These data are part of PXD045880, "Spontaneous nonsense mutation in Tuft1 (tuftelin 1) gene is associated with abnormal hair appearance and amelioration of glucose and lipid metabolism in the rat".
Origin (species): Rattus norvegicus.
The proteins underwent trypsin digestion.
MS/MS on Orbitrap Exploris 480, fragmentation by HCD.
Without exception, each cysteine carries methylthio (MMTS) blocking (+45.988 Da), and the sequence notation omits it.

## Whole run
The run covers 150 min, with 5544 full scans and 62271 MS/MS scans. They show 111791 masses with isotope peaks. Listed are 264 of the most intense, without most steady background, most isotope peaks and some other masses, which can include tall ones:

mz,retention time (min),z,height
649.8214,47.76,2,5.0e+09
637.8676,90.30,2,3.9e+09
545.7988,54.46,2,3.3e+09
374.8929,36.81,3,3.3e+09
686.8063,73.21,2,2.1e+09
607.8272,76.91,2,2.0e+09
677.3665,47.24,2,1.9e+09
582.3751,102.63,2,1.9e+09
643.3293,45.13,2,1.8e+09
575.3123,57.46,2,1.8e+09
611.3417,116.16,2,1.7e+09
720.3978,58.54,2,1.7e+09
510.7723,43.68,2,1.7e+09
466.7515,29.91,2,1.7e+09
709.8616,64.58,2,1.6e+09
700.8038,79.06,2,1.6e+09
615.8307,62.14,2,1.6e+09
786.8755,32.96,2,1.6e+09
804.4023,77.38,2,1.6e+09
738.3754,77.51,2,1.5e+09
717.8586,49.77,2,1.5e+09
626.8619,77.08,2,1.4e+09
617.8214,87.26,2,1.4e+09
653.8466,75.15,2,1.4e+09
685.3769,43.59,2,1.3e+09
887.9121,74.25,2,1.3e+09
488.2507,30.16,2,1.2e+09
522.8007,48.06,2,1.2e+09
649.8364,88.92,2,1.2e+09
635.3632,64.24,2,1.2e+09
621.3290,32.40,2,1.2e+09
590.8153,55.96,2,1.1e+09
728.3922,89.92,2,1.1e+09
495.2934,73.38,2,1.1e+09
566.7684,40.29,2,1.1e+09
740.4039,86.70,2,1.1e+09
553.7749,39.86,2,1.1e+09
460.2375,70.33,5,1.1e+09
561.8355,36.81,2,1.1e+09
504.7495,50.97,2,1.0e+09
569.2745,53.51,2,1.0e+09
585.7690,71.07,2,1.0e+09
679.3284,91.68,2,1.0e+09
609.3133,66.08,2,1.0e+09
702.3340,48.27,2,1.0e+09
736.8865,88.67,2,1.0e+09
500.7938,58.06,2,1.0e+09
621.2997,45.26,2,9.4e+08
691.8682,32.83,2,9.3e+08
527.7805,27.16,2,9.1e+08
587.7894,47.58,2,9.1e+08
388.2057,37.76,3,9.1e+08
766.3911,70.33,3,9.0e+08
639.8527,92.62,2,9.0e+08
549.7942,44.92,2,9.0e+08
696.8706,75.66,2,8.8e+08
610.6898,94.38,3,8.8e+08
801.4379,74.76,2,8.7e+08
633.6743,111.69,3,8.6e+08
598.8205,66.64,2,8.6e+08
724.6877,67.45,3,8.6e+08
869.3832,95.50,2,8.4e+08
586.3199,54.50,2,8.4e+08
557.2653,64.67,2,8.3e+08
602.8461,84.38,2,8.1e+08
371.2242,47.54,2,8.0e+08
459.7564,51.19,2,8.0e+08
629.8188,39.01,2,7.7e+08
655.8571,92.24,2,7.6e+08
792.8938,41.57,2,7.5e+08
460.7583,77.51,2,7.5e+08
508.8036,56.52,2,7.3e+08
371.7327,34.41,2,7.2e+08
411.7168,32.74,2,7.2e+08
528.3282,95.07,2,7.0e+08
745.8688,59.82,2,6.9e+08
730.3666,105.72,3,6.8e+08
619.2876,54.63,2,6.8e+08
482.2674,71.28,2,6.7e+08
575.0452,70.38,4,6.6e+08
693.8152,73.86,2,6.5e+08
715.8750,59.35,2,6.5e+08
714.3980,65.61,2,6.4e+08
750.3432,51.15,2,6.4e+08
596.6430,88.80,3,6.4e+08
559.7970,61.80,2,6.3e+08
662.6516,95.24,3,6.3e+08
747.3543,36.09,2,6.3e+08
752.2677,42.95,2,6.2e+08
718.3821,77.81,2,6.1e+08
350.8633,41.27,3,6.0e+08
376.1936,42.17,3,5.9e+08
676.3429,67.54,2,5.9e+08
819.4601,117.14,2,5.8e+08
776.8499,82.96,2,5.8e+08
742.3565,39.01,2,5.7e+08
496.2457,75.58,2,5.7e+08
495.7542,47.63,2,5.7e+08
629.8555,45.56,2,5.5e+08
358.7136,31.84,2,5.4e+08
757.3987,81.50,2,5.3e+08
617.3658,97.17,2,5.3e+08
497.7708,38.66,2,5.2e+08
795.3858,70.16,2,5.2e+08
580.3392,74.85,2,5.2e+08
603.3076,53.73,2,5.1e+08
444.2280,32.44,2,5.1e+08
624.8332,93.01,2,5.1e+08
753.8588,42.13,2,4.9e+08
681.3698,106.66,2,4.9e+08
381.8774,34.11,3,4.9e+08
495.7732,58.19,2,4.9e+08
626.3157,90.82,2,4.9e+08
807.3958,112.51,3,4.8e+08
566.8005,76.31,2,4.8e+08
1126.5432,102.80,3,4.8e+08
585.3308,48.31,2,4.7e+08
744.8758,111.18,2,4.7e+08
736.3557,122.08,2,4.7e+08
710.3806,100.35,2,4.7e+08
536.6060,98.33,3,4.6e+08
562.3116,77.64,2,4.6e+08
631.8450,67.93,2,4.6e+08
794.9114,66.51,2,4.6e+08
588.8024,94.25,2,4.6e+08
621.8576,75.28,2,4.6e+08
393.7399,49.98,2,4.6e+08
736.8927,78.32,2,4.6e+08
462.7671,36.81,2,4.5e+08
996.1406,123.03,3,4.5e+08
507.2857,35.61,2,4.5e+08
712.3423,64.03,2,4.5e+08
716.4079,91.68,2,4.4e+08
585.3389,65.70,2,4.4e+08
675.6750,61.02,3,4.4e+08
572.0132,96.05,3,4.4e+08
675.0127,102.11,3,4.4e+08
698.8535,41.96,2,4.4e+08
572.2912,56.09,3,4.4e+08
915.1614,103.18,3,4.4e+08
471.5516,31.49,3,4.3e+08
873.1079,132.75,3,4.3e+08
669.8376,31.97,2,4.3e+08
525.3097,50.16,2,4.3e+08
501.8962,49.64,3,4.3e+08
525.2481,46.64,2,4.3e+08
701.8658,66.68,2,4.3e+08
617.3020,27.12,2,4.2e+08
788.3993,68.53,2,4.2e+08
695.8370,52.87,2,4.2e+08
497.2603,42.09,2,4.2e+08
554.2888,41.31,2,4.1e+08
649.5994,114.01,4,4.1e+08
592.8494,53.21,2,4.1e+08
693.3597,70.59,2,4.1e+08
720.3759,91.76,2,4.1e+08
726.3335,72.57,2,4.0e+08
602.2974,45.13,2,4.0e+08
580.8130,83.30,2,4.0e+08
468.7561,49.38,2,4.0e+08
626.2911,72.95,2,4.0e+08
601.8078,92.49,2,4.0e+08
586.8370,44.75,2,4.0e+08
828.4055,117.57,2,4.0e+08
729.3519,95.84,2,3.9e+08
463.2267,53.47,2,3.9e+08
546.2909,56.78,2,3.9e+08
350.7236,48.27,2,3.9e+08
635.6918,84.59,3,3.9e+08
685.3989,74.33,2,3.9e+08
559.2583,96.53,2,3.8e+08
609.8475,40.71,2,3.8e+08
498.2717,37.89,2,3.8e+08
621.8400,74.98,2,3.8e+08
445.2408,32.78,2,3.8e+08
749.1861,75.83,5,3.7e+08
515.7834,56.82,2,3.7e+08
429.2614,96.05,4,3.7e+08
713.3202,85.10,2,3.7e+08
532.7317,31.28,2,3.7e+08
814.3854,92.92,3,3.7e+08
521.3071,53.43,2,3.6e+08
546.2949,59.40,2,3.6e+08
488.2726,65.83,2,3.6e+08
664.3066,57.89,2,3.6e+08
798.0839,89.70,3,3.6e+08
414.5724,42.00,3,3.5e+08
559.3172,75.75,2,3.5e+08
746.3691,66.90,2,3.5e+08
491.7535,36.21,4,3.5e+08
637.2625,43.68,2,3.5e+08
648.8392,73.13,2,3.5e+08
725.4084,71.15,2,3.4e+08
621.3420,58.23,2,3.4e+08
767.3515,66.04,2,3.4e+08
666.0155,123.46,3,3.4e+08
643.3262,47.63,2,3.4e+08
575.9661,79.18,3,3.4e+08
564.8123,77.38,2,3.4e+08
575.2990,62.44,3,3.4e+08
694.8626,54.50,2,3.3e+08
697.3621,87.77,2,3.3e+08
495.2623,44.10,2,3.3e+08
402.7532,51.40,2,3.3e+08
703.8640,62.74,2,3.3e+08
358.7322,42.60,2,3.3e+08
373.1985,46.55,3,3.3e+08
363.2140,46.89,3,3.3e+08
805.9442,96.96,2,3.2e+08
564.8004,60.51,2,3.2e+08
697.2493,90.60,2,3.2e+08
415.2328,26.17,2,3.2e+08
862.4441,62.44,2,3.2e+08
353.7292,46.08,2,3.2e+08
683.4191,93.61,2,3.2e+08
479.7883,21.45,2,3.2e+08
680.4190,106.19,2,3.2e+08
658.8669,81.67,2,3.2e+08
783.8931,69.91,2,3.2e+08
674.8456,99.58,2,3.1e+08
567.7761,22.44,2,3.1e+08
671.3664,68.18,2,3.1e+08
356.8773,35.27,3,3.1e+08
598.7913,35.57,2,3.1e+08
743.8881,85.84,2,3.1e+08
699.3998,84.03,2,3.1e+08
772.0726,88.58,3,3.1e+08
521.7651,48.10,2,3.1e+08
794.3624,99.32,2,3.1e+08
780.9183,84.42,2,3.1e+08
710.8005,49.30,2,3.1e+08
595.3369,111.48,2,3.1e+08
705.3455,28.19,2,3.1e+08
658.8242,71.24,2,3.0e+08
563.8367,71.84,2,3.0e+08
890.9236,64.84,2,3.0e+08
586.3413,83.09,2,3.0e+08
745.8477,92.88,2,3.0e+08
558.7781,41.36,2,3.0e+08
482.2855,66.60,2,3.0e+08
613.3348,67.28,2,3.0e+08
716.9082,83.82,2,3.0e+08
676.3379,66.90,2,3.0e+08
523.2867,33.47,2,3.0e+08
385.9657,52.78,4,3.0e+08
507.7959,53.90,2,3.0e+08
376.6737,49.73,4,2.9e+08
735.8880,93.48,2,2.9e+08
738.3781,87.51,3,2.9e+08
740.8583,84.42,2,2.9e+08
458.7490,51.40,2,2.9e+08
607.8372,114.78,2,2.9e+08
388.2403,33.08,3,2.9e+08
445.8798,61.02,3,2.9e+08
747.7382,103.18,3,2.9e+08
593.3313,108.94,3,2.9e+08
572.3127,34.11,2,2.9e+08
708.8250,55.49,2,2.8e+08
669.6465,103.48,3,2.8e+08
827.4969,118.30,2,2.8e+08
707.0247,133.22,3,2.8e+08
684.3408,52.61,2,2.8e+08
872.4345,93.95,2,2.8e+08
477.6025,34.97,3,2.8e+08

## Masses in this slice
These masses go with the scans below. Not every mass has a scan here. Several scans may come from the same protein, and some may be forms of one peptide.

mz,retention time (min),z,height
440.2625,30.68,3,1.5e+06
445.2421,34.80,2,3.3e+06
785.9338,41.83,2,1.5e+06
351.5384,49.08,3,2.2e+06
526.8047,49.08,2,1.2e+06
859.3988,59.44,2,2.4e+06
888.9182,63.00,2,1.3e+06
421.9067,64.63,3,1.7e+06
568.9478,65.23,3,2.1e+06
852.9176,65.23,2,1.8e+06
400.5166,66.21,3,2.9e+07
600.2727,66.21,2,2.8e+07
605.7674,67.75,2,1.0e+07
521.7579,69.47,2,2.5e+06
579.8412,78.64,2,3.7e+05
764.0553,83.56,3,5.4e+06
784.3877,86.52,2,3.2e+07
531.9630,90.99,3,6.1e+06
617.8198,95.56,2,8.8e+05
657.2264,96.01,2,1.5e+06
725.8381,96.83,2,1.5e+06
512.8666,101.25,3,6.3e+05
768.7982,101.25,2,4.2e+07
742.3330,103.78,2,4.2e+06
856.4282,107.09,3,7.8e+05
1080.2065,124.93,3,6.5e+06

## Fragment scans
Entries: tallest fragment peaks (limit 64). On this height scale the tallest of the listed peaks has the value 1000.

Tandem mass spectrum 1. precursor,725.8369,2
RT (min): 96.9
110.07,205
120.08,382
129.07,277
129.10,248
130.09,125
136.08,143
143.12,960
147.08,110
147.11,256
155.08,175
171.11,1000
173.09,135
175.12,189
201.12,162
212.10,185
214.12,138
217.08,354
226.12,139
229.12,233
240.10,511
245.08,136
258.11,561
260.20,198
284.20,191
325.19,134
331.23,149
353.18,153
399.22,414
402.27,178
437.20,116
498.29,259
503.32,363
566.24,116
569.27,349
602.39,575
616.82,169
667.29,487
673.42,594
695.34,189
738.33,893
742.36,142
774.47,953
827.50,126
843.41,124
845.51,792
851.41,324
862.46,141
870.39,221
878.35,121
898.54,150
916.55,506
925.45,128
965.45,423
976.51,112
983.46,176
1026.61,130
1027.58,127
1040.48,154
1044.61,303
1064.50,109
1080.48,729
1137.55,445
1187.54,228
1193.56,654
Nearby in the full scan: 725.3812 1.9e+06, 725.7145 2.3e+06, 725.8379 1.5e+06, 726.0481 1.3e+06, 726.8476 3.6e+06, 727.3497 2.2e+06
Shortlist:
  EQIDNLATELCR - almost certain, 99%
From: SNARE-associated protein Snapin (Snapin, P60192)
Annotation:
y_1: 175.12
b_2-H2O: 240.10
b_2: 258.11
b_3-H2O: 353.18
y_3: 437.20
y_4: 566.24
y_5: 667.29
b_6-H2O: 695.34
y_6: 738.33
y_7: 851.41
y_8: 965.45
y_9: 1080.48
y_10: 1193.56

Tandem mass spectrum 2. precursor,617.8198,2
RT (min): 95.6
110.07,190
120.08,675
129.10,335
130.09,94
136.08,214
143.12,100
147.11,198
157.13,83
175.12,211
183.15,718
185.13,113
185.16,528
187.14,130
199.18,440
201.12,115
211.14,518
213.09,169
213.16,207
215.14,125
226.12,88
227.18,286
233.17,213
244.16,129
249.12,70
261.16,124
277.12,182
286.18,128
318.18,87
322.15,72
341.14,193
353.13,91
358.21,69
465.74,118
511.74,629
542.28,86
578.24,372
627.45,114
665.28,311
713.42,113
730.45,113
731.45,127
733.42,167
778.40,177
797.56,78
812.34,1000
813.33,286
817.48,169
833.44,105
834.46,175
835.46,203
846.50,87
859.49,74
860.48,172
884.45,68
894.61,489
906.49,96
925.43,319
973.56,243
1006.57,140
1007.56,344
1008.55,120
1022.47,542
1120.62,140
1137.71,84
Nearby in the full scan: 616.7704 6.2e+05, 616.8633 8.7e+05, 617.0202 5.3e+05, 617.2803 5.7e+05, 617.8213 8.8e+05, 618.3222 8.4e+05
Shortlist:
  VIPLFSPQCGK - almost certain, 99%
From: Alcohol dehydrogenase 1 (Adh1, P06757)
Annotation:
immonium F: 120.08
y_1-H2O: 129.10
y_1-NH3: 130.09
y_1: 147.11
a_2: 185.16
b_2: 213.16
y_3: 353.13
int. PLF: 358.21
y_9++: 511.74
y_5: 578.24
y_6: 665.28
y_7: 812.34
y_8: 925.43
y_9: 1022.47

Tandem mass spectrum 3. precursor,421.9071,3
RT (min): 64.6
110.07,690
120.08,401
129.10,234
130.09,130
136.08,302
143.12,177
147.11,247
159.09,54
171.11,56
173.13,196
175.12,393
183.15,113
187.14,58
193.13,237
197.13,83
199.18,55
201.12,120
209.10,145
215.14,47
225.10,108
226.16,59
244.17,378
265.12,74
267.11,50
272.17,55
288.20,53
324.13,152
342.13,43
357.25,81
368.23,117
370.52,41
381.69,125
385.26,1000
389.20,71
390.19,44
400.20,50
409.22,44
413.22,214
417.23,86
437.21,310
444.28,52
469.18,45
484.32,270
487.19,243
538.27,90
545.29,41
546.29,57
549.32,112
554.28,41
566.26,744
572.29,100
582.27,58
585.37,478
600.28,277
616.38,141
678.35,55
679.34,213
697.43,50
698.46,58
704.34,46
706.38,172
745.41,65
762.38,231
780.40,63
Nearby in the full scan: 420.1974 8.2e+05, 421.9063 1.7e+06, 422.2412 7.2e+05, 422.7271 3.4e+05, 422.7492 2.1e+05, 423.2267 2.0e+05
Shortlist:
  HADLEITVPIR - almost certain, 99%
From: Phosphoinositide-3-kinase adaptor protein 1 (Pik3ap1, F1M784)
Annotation:
immonium H: 110.07
int. TV-CO: 173.13
y_1: 175.12
int. IT-CO: 187.14
y_3++: 193.13
int. VP: 197.13
int. TV: 201.12
b_2: 209.10
int. IT: 215.14
y_2: 288.20
b_3: 324.13
y_3-NH3: 368.23
b_7-H2O++: 381.69
y_3: 385.26
a_4: 409.22
b_4: 437.21
y_4: 484.32
b_5: 566.26
y_5: 585.37
b_6: 679.34
y_6: 698.46
b_7-H2O: 762.38

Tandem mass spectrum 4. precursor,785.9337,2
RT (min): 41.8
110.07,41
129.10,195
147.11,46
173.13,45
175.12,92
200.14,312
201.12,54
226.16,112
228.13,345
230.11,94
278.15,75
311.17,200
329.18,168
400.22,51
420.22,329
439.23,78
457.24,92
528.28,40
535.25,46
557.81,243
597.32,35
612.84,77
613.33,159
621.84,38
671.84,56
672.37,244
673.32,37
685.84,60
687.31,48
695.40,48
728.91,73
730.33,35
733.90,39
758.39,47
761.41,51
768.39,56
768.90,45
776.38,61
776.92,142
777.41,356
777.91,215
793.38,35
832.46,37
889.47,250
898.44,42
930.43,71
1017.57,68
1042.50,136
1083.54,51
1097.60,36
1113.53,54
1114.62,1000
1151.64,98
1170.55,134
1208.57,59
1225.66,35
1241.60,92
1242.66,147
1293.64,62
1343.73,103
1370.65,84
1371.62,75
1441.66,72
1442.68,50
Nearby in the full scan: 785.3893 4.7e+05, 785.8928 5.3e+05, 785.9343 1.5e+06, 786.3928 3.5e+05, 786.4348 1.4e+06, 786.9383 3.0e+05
Shortlist:
  NLTQPKGALLDGTSR - almost certain, 99%
From: Alcohol dehydrogenase 1 (Adh1, P06757)
Annotation:
y_1: 175.12
a_2: 200.14
int. PK: 226.16
b_2: 228.13
int. TQ: 230.11
b_3-H2O: 311.17
b_3: 329.18
y_4: 420.22
b_4-H2O: 439.23
b_4: 457.24
y_5: 535.25
y_11++: 557.81
y_12-H2O++: 612.84
y_12-NH3++: 613.33
y_12++: 621.84
y_13++: 672.37
y_14++: 728.91
y_7: 761.41
parent-NH3++: 777.41
y_8: 832.46
y_9: 889.47
y_10: 1017.57
y_11-NH3: 1097.60
y_11: 1114.62
b_11: 1151.64
y_12-NH3: 1225.66
y_13: 1343.73

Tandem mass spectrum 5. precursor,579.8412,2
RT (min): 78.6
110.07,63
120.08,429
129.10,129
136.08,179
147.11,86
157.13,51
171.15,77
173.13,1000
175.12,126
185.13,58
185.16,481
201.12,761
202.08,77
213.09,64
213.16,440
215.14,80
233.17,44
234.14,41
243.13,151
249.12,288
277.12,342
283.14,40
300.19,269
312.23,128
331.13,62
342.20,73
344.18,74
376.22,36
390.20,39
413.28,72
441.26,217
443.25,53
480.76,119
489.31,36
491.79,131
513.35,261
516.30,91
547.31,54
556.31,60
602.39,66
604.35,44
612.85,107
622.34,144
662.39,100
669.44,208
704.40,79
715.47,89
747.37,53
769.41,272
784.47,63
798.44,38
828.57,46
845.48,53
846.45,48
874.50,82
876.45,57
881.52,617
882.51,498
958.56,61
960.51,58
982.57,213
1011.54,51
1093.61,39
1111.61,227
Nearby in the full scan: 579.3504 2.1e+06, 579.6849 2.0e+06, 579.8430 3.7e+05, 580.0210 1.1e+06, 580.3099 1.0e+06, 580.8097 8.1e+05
Shortlist:
  SNELLLLTAGK - highly likely, 90%
From: Similar to CG31122-PA (Predicted) (C9h2orf69, A6IP35)
Annotation:
y_1-H2O: 129.10
y_1: 147.11
b_2: 202.08
b_3: 331.13
y_4: 376.22
y_5: 489.31
y_6: 602.39
y_7: 715.47
y_8: 828.57
Probable co-eluting peptide: TVVIVIETPDGVPIKR, 3+, precursor 579.35. Ions: y_1 175.12, b_2 201.12, b_3 300.19, b_4 413.28, y_4 513.35, y_6 669.44, y_7 784.47, y_8 881.52, y_9 982.57, y_10 1111.61

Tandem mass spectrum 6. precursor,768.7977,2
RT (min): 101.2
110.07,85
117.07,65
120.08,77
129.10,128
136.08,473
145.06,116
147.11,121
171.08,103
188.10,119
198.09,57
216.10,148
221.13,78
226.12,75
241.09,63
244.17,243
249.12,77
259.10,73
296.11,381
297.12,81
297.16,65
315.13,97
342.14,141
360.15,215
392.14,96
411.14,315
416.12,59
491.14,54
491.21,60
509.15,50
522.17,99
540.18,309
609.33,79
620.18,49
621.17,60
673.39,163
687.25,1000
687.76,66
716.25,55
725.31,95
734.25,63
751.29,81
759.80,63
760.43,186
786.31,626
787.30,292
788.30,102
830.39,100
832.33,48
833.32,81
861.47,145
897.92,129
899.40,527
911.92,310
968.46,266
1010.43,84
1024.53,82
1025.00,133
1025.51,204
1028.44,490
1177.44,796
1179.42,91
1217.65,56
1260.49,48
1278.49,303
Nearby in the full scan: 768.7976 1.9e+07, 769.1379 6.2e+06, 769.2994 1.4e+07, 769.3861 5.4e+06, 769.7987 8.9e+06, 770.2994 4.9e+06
Shortlist:
  GSNTCELVFEDCK - almost certain, 99%
From: Isovaleryl-CoA dehydrogenase, mitochondrial (Ivd, P12007)
Annotation:
a_2: 117.07
immonium F: 120.08
y_1-H2O: 129.10
b_2: 145.06
y_1: 147.11
int. NT-CO: 188.10
int. NT-H2O: 198.09
int. NT: 216.10
b_3-H2O: 241.09
b_3: 259.10
y_2: 296.11
b_4-H2O: 342.14
b_4: 360.15
y_3: 411.14
b_5-H2O: 491.14
int. VFED: 491.21
b_5: 509.15
y_4-H2O: 522.17
y_4: 540.18
b_6-H2O: 620.18
y_5: 687.25
y_11-H2O++: 687.76
b_7-NH3: 734.25
parent-H2O++: 759.80
y_6: 786.31
b_8-H2O: 832.33
b_8-NH3: 833.32
y_7: 899.40
y_8-H2O: 1010.43
y_8: 1028.44
y_9: 1177.44
y_10: 1278.49

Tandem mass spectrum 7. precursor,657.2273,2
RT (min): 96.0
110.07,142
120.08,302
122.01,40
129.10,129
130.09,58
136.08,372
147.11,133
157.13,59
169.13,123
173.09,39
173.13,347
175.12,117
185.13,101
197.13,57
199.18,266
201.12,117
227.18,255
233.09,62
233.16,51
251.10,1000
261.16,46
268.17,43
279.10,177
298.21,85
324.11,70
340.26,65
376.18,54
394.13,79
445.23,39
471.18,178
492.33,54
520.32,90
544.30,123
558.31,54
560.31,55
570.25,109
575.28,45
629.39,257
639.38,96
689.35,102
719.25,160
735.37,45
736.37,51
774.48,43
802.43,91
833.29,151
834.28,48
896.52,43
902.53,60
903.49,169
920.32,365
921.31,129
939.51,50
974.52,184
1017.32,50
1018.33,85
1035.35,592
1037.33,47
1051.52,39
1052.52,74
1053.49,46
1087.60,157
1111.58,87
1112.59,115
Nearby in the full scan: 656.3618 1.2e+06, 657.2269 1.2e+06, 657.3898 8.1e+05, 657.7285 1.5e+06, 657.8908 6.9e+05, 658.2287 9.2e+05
Shortlist:
  DYDSNCVFCR - almost certain, 99%
From: Adenosine 5'-monophosphoramidase HINT3 (Hint3, Q8K3P7)
Annotation:
immonium F: 120.08
immonium Y: 136.08
y_1: 175.12
a_2: 251.10
b_2: 279.10
y_2: 324.11
b_3: 394.13
y_3: 471.18
y_4: 570.25
y_5: 719.25
y_6: 833.29
y_7: 920.32
y_8-NH3: 1018.33
y_8: 1035.35

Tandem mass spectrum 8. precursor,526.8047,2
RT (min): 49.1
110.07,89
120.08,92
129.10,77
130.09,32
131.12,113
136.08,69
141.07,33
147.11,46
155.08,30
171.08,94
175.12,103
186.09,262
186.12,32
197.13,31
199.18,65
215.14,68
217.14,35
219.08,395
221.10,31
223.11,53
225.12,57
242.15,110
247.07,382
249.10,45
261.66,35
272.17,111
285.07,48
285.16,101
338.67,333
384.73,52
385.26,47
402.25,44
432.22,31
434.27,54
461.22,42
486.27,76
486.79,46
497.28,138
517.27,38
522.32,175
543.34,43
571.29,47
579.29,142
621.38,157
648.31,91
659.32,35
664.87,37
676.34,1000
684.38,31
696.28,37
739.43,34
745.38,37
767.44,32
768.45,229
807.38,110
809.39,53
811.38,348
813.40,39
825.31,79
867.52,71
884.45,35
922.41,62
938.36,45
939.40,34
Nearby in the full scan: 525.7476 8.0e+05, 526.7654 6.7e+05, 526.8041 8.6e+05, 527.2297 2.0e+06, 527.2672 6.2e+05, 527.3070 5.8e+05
Shortlist:
  ANVFVHLPR - almost certain, 99%
From: Insulin-like growth factor-binding protein complex acid labile subunit (Igfals, P35859)
Annotation:
immonium H: 110.07
immonium F: 120.08
y_1: 175.12
b_2: 186.09
y_4++: 261.66
y_2: 272.17
b_3: 285.16
y_6++: 384.73
y_3: 385.26
b_4: 432.22
y_7++: 434.27
int. FVHL: 497.28
y_4: 522.32
y_5: 621.38
y_6: 768.45
y_7: 867.52

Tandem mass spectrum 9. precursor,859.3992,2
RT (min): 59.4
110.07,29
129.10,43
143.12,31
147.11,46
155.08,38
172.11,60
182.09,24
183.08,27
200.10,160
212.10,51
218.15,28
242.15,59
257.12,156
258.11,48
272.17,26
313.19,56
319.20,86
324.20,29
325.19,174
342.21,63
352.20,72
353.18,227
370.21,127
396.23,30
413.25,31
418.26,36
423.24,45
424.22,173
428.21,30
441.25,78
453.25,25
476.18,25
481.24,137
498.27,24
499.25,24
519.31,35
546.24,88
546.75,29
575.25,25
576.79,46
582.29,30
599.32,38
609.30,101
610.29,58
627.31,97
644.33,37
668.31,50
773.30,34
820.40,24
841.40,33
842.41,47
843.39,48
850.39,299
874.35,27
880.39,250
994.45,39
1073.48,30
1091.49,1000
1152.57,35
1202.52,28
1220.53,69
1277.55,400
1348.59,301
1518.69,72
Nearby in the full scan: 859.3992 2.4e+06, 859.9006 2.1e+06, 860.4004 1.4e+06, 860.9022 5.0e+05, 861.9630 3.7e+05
Shortlist:
  QAGLAGEPNPDCTVTAK - almost certain, 99%
From: Adenosine 5'-monophosphoramidase HINT3 (Hint3, Q8K3P7)
Annotation:
y_1-H2O: 129.10
y_1: 147.11
a_2: 172.11
b_2-H2O: 182.09
b_2-NH3: 183.08
b_2: 200.10
int. PN: 212.10
y_2: 218.15
int. AGL: 242.15
b_3: 257.12
int. AGLA: 313.19
y_3: 319.20
a_4: 342.21
b_4-H2O: 352.20
b_4-NH3: 353.18
b_4: 370.21
a_5: 413.25
y_4: 418.26
b_5-H2O: 423.24
b_5-NH3: 424.22
b_5: 441.25
b_6-NH3: 481.24
b_6: 498.27
y_5: 519.31
y_10++: 546.24
b_7-H2O: 609.30
b_7-NH3: 610.29
b_7: 627.31
y_6: 668.31
parent-H2O++: 850.39
y_8: 880.39
y_10-H2O: 1073.48
y_10: 1091.49
y_11-H2O: 1202.52
y_11: 1220.53
y_12: 1277.55
y_13: 1348.59
y_15: 1518.69

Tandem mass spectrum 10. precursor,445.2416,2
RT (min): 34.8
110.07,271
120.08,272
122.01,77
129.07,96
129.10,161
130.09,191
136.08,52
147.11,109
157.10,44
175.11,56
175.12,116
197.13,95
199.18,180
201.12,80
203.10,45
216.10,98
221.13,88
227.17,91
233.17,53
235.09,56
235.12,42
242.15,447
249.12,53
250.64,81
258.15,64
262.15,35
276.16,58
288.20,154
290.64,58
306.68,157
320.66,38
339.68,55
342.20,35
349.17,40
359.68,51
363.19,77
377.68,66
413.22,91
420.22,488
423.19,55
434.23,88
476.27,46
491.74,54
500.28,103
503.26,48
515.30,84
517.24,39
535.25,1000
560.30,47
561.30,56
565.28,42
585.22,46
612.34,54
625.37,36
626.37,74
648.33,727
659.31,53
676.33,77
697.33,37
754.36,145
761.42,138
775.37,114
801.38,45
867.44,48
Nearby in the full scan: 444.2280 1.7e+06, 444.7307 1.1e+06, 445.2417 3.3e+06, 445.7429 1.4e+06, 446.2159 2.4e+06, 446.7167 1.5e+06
Against scan 4, this peptide measures about 681.38 Da lighter. Shared peaks include scan 4's y_4, y_5 and y_7.
Shortlist:
  GALLDGTSR - almost certain, 99%
From: Alcohol dehydrogenase 1 (Adh1, P06757)
Annotation:
b_2: 129.07
int. LL-CO: 199.18
int. LL: 227.17
b_3: 242.15
y_2: 262.15
int. LLD: 342.20
y_4: 420.22
y_5-H2O: 517.24
y_5: 535.25
y_6: 648.33
y_7: 761.42

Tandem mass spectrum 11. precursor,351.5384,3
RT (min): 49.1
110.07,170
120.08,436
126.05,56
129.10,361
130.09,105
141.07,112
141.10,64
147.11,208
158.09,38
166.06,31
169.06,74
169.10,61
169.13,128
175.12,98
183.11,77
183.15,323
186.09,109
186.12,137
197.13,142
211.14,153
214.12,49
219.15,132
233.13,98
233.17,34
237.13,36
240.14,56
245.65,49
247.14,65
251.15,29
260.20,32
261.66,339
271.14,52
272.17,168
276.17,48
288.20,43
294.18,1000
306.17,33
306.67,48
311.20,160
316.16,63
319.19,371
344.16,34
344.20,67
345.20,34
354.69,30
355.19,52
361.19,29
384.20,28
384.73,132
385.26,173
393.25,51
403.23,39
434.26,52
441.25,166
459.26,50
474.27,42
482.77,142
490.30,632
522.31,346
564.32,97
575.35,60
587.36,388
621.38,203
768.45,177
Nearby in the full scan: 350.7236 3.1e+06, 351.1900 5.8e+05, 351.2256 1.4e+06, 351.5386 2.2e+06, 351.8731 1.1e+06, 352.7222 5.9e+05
Same neutral mass as scan 8, in a different charge state and at about the same time. Shared peaks include that scan's y_2, y_3, y_4, y_4++, y_5, y_6, y_6++ and y_7++.
Shortlist:
  ANVFVHLPR - almost certain, 99%
From: Insulin-like growth factor-binding protein complex acid labile subunit (Igfals, P35859)
Annotation:
immonium H: 110.07
immonium F: 120.08
a_2: 158.09
b_2-NH3: 169.06
y_1: 175.12
b_2: 186.09
y_4++: 261.66
y_2: 272.17
y_5++: 311.20
int. NVF: 361.19
int. FVH: 384.20
y_6++: 384.73
y_3: 385.26
y_7++: 434.26
y_8-NH3++: 482.77
y_4: 522.31
y_5: 621.38
y_6: 768.45

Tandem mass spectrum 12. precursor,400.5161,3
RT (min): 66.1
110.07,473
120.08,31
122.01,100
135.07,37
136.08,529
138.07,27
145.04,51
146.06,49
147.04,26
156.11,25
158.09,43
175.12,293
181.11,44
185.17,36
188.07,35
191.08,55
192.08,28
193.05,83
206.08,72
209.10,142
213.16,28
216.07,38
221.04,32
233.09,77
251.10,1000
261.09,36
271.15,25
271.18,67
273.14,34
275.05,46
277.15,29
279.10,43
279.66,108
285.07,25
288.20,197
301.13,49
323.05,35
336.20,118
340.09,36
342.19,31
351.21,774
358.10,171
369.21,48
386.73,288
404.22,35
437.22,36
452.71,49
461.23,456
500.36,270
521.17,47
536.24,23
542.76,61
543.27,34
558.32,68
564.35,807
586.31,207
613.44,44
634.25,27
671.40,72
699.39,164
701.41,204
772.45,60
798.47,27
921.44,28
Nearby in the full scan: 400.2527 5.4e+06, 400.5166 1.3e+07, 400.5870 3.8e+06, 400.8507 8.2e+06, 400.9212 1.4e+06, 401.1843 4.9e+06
Shortlist:
  DYCAHYLIR - almost certain, 99%
From: NADH dehydrogenase [ubiquinone] 1 beta subcomplex subunit 7 (Ndufb7, D3ZLT1)
Annotation:
immonium H: 110.07
immonium Y: 136.08
y_1-NH3: 158.09
y_1: 175.12
int. AH-CO: 181.11
int. CA-CO: 193.05
int. AH: 209.10
int. CA: 221.04
a_2: 251.10
b_2-H2O: 261.09
y_2-NH3: 271.18
int. HY-CO: 273.14
int. YL: 277.15
b_2: 279.10
y_2: 288.20
int. HY: 301.13
y_5++: 351.21
int. CAH: 358.10
y_6++: 386.73
y_7-NH3++: 452.71
y_7++: 461.23
int. YCAH: 521.17
y_8++: 542.76
y_4: 564.35
y_5: 701.41
y_6: 772.45
y_7: 921.44

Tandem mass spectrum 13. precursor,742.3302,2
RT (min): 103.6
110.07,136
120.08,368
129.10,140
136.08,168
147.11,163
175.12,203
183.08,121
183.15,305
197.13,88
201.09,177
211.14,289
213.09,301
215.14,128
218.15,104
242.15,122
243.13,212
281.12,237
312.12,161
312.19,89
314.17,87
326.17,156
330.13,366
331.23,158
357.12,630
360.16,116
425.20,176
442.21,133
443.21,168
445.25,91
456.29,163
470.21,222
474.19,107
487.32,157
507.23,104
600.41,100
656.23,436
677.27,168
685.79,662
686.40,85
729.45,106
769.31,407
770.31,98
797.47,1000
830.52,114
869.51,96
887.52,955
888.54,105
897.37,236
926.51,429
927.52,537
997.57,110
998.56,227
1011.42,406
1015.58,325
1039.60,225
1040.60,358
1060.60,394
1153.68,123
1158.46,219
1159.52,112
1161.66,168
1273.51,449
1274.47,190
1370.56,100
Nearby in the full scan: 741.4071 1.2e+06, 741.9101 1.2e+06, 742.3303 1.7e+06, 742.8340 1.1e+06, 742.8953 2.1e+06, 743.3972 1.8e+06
Shortlist:
  LPDFNQICSNMR - almost certain, 99%
From: Mitochondrial-processing peptidase subunit beta (Pmpcb, Q03346)
Annotation:
immonium F: 120.08
y_1: 175.12
a_2: 183.15
b_2: 211.14
b_3: 326.17
int. PDF: 360.16
y_4: 507.23
y_5: 656.23
y_11-NH3++: 677.27
y_11++: 685.79
y_6: 769.31
y_7: 897.37
y_8: 1011.42
y_10: 1273.51
y_11: 1370.56
Probable co-eluting peptide: EAELLEPLMPAIR, 2+, precursor 741.41. Ions: b_2 201.09, b_3 330.13, b_4 443.21, y_4 456.29, y_7 797.47, y_8 926.51

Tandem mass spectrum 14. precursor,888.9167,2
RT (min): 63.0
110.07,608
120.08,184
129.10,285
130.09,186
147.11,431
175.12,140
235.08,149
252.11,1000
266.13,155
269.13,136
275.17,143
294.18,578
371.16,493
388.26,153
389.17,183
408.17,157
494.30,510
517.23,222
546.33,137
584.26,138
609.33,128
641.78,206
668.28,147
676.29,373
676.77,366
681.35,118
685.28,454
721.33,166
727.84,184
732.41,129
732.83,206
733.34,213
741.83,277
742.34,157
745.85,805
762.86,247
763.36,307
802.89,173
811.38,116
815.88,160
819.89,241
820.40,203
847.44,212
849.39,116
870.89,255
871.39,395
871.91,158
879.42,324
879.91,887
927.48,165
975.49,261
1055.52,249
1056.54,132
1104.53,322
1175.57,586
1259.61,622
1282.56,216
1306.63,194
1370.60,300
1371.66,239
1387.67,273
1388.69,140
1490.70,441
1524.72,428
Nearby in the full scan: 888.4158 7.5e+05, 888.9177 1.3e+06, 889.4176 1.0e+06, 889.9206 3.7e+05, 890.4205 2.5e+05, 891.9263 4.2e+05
Shortlist:
  ATNPSMAEQDWSAIQK - almost certain, 99%
From: Nondiscriminating glutamyl-tRNA synthetase EARS2, mitochondrial (Ears2, M0RAI4)
Annotation:
y_1-H2O: 129.10
y_1-NH3: 130.09
y_1: 147.11
b_3-H2O: 269.13
y_2: 275.17
y_3: 388.26
y_5: 546.33
b_6-H2O: 584.26
y_6: 732.41
y_13++: 745.85
y_14++: 802.89
y_7: 847.44
parent-H2O++: 879.91
y_8: 975.49
y_9: 1104.53
y_10: 1175.57
y_11: 1306.63
y_13: 1490.70

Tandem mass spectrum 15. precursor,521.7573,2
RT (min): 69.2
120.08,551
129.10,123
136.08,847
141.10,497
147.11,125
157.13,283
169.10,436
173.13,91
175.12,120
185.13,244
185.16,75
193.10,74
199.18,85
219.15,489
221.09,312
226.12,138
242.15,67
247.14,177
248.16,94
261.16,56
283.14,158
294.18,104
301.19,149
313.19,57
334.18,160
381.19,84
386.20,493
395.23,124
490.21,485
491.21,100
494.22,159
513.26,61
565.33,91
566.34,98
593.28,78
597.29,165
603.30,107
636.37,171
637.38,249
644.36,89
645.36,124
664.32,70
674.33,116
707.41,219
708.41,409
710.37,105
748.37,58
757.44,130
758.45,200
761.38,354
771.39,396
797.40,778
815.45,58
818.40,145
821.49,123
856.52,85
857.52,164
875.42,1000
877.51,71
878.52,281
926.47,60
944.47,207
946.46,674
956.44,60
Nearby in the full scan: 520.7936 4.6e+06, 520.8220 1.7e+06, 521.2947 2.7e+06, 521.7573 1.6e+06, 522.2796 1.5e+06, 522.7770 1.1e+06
Shortlist:
  GDVPALPPCK - highly likely, 90%
From: Mitochondrial-processing peptidase subunit beta (Pmpcb, Q03346)
Annotation:
y_1-H2O: 129.10
y_1: 147.11
y_7++: 386.20
y_4: 490.21
y_5: 603.30
y_6: 674.33
y_7: 771.39
Probable co-eluting peptide: VFSLSSEFK, 2+, precursor 522.28. Ions: b_2 247.14, y_2 294.18, b_3 334.18, y_5 597.29, y_6 710.37, y_7 797.40, y_8 944.47

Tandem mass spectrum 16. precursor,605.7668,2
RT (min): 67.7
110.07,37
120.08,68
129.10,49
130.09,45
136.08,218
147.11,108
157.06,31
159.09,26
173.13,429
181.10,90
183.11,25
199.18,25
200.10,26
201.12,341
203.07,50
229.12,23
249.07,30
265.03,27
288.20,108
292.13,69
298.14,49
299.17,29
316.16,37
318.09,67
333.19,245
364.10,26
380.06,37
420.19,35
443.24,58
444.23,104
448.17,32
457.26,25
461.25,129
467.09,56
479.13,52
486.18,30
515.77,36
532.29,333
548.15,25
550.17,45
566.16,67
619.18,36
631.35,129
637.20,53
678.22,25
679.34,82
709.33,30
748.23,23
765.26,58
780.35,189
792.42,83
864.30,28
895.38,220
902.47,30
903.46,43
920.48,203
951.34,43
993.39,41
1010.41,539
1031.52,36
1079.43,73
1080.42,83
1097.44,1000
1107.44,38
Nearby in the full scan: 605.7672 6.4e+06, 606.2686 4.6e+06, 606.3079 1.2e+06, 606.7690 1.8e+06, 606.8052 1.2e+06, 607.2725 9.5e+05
Shortlist:
  ISDDCVAQWK - almost certain, 99%
From: Tyrosine--tRNA ligase, cytoplasmic (Yars1, Q4KM49)
Annotation:
y_1-H2O: 129.10
y_1-NH3: 130.09
y_1: 147.11
immonium W: 159.09
a_2: 173.13
b_2-H2O: 183.11
int. AQ: 200.10
b_2: 201.12
int. SD: 203.07
int. CV: 249.07
int. DC: 265.03
b_3-H2O: 298.14
int. VAQ: 299.17
int. SDD: 318.09
y_2: 333.19
int. DCV: 364.10
int. DDC: 380.06
y_3-H2O: 443.24
y_3-NH3: 444.23
int. CVAQ: 448.17
y_3: 461.25
int. SDDC: 467.09
int. DDCV: 479.13
y_4: 532.29
y_5: 631.35
y_6: 780.35
y_7: 895.38
y_8: 1010.41
y_9-H2O: 1079.43
y_9-NH3: 1080.42
y_9: 1097.44

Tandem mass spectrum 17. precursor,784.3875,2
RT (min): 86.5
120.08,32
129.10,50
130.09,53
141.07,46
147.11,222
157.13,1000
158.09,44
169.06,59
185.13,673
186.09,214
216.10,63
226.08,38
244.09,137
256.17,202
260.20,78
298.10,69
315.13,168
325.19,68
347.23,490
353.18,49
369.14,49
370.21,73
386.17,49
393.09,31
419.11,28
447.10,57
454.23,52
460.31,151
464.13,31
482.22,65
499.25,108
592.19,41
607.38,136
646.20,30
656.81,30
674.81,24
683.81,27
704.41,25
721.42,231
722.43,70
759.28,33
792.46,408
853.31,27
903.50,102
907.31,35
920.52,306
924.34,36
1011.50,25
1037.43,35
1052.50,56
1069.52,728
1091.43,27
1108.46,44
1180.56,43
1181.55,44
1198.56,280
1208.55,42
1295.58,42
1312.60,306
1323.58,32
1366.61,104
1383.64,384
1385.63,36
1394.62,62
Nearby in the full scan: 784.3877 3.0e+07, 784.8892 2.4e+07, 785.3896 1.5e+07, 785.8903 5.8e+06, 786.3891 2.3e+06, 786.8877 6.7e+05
Shortlist:
  AIANECQANFISIK - almost certain, 99%
From: Transitional endoplasmic reticulum ATPase (Vcp, P46462)
Annotation:
immonium F: 120.08
y_1-H2O: 129.10
y_1-NH3: 130.09
y_1: 147.11
a_2: 157.13
int. AN-CO: 158.09
b_2: 185.13
int. AN: 186.09
int. NE-CO: 216.10
int. NE-H2O: 226.08
int. NE: 244.09
b_3: 256.17
y_2: 260.20
int. ANE: 315.13
y_3: 347.23
b_4-NH3: 353.18
b_4: 370.21
int. NEC: 393.09
y_4: 460.31
b_5-NH3: 482.22
b_5: 499.25
y_5: 607.38
y_12-NH3++: 683.81
y_6: 721.42
b_7-NH3: 759.28
y_7: 792.46
y_8-NH3: 903.50
y_8: 920.52
y_9: 1069.52
b_10-NH3: 1091.43
b_10: 1108.46
y_10-H2O: 1180.56
y_10: 1198.56
y_11-NH3: 1295.58
y_11: 1312.60
y_12-NH3: 1366.61
y_12: 1383.64

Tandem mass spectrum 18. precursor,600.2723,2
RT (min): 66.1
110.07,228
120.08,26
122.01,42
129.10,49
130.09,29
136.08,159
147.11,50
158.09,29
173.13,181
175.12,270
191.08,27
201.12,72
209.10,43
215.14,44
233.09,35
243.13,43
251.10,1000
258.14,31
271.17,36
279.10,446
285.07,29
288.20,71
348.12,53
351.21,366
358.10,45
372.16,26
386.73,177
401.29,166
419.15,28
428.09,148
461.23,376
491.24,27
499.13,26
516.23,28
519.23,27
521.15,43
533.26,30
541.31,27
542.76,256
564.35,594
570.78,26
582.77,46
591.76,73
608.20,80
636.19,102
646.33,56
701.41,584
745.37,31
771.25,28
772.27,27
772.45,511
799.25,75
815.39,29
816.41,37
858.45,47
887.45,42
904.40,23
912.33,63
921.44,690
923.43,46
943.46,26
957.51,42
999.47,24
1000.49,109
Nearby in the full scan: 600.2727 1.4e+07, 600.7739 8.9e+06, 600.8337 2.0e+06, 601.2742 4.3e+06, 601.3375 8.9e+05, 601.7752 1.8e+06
Same neutral mass as scan 12, in a different charge state and at about the same time. Recurring here: that scan's y_4, y_5, y_5++, y_6, y_6++, y_7, y_7++ and y_8++.
Shortlist:
  DYCAHYLIR - almost certain, 99%
From: NADH dehydrogenase [ubiquinone] 1 beta subcomplex subunit 7 (Ndufb7, D3ZLT1)
Annotation:
immonium H: 110.07
immonium Y: 136.08
y_1-NH3: 158.09
y_1: 175.12
int. AH: 209.10
a_2: 251.10
y_2-NH3: 271.17
b_2: 279.10
y_2: 288.20
y_5++: 351.21
int. AHY: 372.16
y_6++: 386.73
y_3: 401.29
b_3: 428.09
y_7++: 461.23
b_4: 499.13
y_8++: 542.76
y_4: 564.35
parent-NH3++: 591.76
a_5: 608.20
b_5: 636.19
y_5: 701.41
y_6: 772.45
b_6: 799.25
b_7: 912.33
y_7: 921.44

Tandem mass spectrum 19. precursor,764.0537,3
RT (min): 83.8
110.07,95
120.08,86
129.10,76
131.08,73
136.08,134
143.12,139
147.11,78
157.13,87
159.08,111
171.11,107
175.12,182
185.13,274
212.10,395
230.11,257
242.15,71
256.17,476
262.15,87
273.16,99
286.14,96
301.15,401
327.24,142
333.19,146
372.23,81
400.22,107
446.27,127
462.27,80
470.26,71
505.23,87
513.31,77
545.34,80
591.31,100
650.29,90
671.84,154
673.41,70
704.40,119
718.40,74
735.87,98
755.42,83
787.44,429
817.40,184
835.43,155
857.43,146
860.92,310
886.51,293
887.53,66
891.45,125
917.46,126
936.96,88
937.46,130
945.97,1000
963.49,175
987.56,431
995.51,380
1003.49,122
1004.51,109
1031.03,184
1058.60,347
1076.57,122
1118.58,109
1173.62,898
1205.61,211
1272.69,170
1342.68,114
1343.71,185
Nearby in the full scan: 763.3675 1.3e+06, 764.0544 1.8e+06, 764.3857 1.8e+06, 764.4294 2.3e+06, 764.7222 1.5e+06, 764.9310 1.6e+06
Shortlist:
  ASAAVGLSYGAHSNLCINQIVR - almost certain, 99%
From: Isovaleryl-CoA dehydrogenase, mitochondrial (Ivd, P12007)
Annotation:
immonium H: 110.07
a_2: 131.08
immonium Y: 136.08
int. AV-CO: 143.12
b_2: 159.08
int. AV: 171.11
y_1: 175.12
b_3-H2O: 212.10
b_3: 230.11
int. QI: 242.15
a_4: 273.16
b_4: 301.15
a_5: 372.23
b_5: 400.22
y_11++: 671.84
y_13++: 735.87
y_14++: 817.40
y_15++: 860.92
y_7: 891.45
y_16++: 917.46
y_17-H2O++: 936.96
y_17-NH3++: 937.46
y_17++: 945.97
y_18++: 995.51
y_19++: 1031.03
y_9: 1118.58
y_10: 1205.61
y_11: 1342.68

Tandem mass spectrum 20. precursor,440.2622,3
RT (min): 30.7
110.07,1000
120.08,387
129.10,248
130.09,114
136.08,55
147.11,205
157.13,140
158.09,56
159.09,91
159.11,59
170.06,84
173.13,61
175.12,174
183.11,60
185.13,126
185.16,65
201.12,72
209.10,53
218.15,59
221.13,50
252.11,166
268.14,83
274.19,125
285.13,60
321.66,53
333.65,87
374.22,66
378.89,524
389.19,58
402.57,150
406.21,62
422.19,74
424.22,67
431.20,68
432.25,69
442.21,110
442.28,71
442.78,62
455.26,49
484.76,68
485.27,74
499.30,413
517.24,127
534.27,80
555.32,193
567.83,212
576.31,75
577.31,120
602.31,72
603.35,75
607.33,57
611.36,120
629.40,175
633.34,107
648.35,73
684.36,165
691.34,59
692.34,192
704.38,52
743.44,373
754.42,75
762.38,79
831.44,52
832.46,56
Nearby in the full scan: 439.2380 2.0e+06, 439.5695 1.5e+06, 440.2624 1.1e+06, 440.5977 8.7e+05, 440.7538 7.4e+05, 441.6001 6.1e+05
Shortlist:
  LAHNAIASLRPR - highly likely, 90%
From: Insulin-like growth factor-binding protein complex acid labile subunit (Igfals, P35859)
Annotation:
immonium H: 110.07
a_2: 157.13
y_1-NH3: 158.09
y_1: 175.12
b_2: 185.13
y_10+++: 378.89
y_11+++: 402.57
y_8++: 442.28
y_9++: 499.30
y_10++: 567.83
y_11++: 603.35
y_5-NH3: 611.36

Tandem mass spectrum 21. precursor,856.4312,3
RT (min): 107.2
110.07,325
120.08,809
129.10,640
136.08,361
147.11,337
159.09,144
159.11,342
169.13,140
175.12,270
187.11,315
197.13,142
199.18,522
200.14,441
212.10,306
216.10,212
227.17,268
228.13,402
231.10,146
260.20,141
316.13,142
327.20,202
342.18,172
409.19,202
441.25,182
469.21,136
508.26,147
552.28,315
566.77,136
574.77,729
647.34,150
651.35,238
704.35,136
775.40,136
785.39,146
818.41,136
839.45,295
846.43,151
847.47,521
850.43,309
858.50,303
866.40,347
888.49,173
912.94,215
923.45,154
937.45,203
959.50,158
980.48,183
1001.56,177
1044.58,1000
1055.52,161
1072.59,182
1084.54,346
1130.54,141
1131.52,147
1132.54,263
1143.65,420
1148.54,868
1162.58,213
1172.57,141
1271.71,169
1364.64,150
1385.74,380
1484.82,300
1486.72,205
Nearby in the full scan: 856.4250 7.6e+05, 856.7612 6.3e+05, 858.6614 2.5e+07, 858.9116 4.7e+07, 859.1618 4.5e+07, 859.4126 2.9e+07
Shortlist:
  LISGEFIGALAMSEPNAGSDVVSM[Oxidation]R - highly likely, 90%
From: Isovaleryl-CoA dehydrogenase, mitochondrial (Ivd, P12007)
Annotation:
immonium F: 120.08
y_1: 175.12
a_2: 199.18
int. AGS: 216.10
b_2: 227.17
y_3: 409.19
y_4: 508.26
y_11++: 574.77
b_6: 647.34
y_6-H2O: 704.35
parent-H2O+++: 850.43
y_8: 866.40
b_9: 888.49
y_9: 937.45
b_10: 1001.56
b_11: 1072.59
y_11-CH4SO: 1084.54
y_11-H2O: 1130.54
y_11-NH3: 1131.52
y_11: 1148.54
y_13: 1364.64

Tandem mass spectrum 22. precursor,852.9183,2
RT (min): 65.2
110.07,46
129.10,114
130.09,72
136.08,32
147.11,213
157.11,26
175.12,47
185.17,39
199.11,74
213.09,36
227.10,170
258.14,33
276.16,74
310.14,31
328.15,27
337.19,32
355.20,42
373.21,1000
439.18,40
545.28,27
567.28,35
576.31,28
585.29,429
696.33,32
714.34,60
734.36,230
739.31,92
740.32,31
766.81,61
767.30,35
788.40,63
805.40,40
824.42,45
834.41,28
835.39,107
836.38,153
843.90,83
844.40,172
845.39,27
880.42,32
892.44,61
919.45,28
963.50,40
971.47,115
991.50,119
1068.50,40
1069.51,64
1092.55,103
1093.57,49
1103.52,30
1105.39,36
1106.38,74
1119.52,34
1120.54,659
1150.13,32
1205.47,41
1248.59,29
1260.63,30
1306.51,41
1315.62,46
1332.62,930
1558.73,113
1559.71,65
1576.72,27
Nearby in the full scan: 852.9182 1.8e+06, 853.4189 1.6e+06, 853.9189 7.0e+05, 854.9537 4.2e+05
Shortlist:
  RYLWDASVEPDPEK - almost certain, 99%
From: NADH dehydrogenase [ubiquinone] 1 beta subcomplex subunit 7 (Ndufb7, D3ZLT1)
Annotation:
y_1-H2O: 129.10
y_1-NH3: 130.09
immonium Y: 136.08
y_1: 147.11
int. EP-CO: 199.11
int. PD: 213.09
int. EP: 227.10
y_2-H2O: 258.14
y_2: 276.16
int. PDP: 310.14
y_3-H2O: 355.20
y_3: 373.21
int. EPDP: 439.18
y_5-H2O: 567.28
y_5: 585.29
y_6-H2O: 696.33
y_6: 714.34
b_5: 734.36
b_6: 805.40
parent-H2O++: 843.90
parent-NH3++: 844.40
b_7: 892.44
a_8: 963.50
y_9: 971.47
b_8: 991.50
a_9: 1092.55
b_9-NH3: 1103.52
b_9: 1120.54
b_11: 1332.62
b_13: 1558.73

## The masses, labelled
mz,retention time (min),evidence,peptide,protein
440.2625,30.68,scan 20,LAHNAIASLRPR,Igfals
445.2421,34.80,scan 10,GALLDGTSR,Adh1
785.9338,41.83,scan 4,NLTQPKGALLDGTSR,Adh1
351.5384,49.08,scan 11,ANVFVHLPR,Igfals
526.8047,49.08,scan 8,ANVFVHLPR,Igfals
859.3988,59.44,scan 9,QAGLAGEPNPDCTVTAK,Hint3
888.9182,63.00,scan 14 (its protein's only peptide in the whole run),ATNPSMAEQDWSAIQK,Ears2 (rests on one peptide)
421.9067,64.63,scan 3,HADLEITVPIR,Pik3ap1
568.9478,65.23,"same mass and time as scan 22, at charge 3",RYLWDASVEPDPEK,Ndufb7
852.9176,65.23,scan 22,RYLWDASVEPDPEK,Ndufb7
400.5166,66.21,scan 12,DYCAHYLIR,Ndufb7
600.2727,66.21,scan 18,DYCAHYLIR,Ndufb7
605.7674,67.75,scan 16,ISDDCVAQWK,Yars1
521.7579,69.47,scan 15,GDVPALPPCK,Pmpcb
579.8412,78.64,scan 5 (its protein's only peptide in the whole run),SNELLLLTAGK,C9h2orf69 (rests on one peptide)
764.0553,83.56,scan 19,ASAAVGLSYGAHSNLCINQIVR,Ivd
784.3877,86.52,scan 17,AIANECQANFISIK,Vcp
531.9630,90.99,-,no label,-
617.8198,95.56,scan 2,VIPLFSPQCGK,Adh1
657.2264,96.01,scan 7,DYDSNCVFCR,Hint3
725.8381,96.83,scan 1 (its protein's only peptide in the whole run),EQIDNLATELCR,Snapin (rests on one peptide)
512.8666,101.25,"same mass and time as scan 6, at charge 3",GSNTCELVFEDCK,Ivd
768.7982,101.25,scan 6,GSNTCELVFEDCK,Ivd
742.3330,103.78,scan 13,LPDFNQICSNMR,Pmpcb
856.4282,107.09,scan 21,LISGEFIGALAMSEPNAGSDVVSM[Oxidation]R,Ivd
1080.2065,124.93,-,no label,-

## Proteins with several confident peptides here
- Scans 2, 4 and 10: 3 peptides of Alcohol dehydrogenase 1 (Adh1, P06757). These scans cover residues 90-100 and 117-131 of its 376 residues.
- Scans 6, 19 and 21: 3 peptides of Isovaleryl-CoA dehydrogenase, mitochondrial (Ivd, P12007). These scans cover residues 119-140, 154-178 and 248-260 of its 424 residues.
- Scans 7 and 9: 2 peptides of Adenosine 5'-monophosphoramidase HINT3 (Hint3, Q8K3P7). These scans cover residues 5-21 and 36-45 of its 175 residues.
- Scans 8, 11 and 20: 2 peptides of Insulin-like growth factor-binding protein complex acid labile subunit (Igfals, P35859). These scans cover residues 235-243 and 297-308 of its 603 residues.
- Scans 12, 18 and 22: 2 peptides of NADH dehydrogenase [ubiquinone] 1 beta subcomplex subunit 7 (Ndufb7, D3ZLT1). These scans cover residues 8-21 and 57-65 of its 137 residues.
- Scans 13 and 15: 2 peptides of Mitochondrial-processing peptidase subunit beta (Pmpcb, Q03346). These scans cover residues 269-278 and 474-485 of its 489 residues.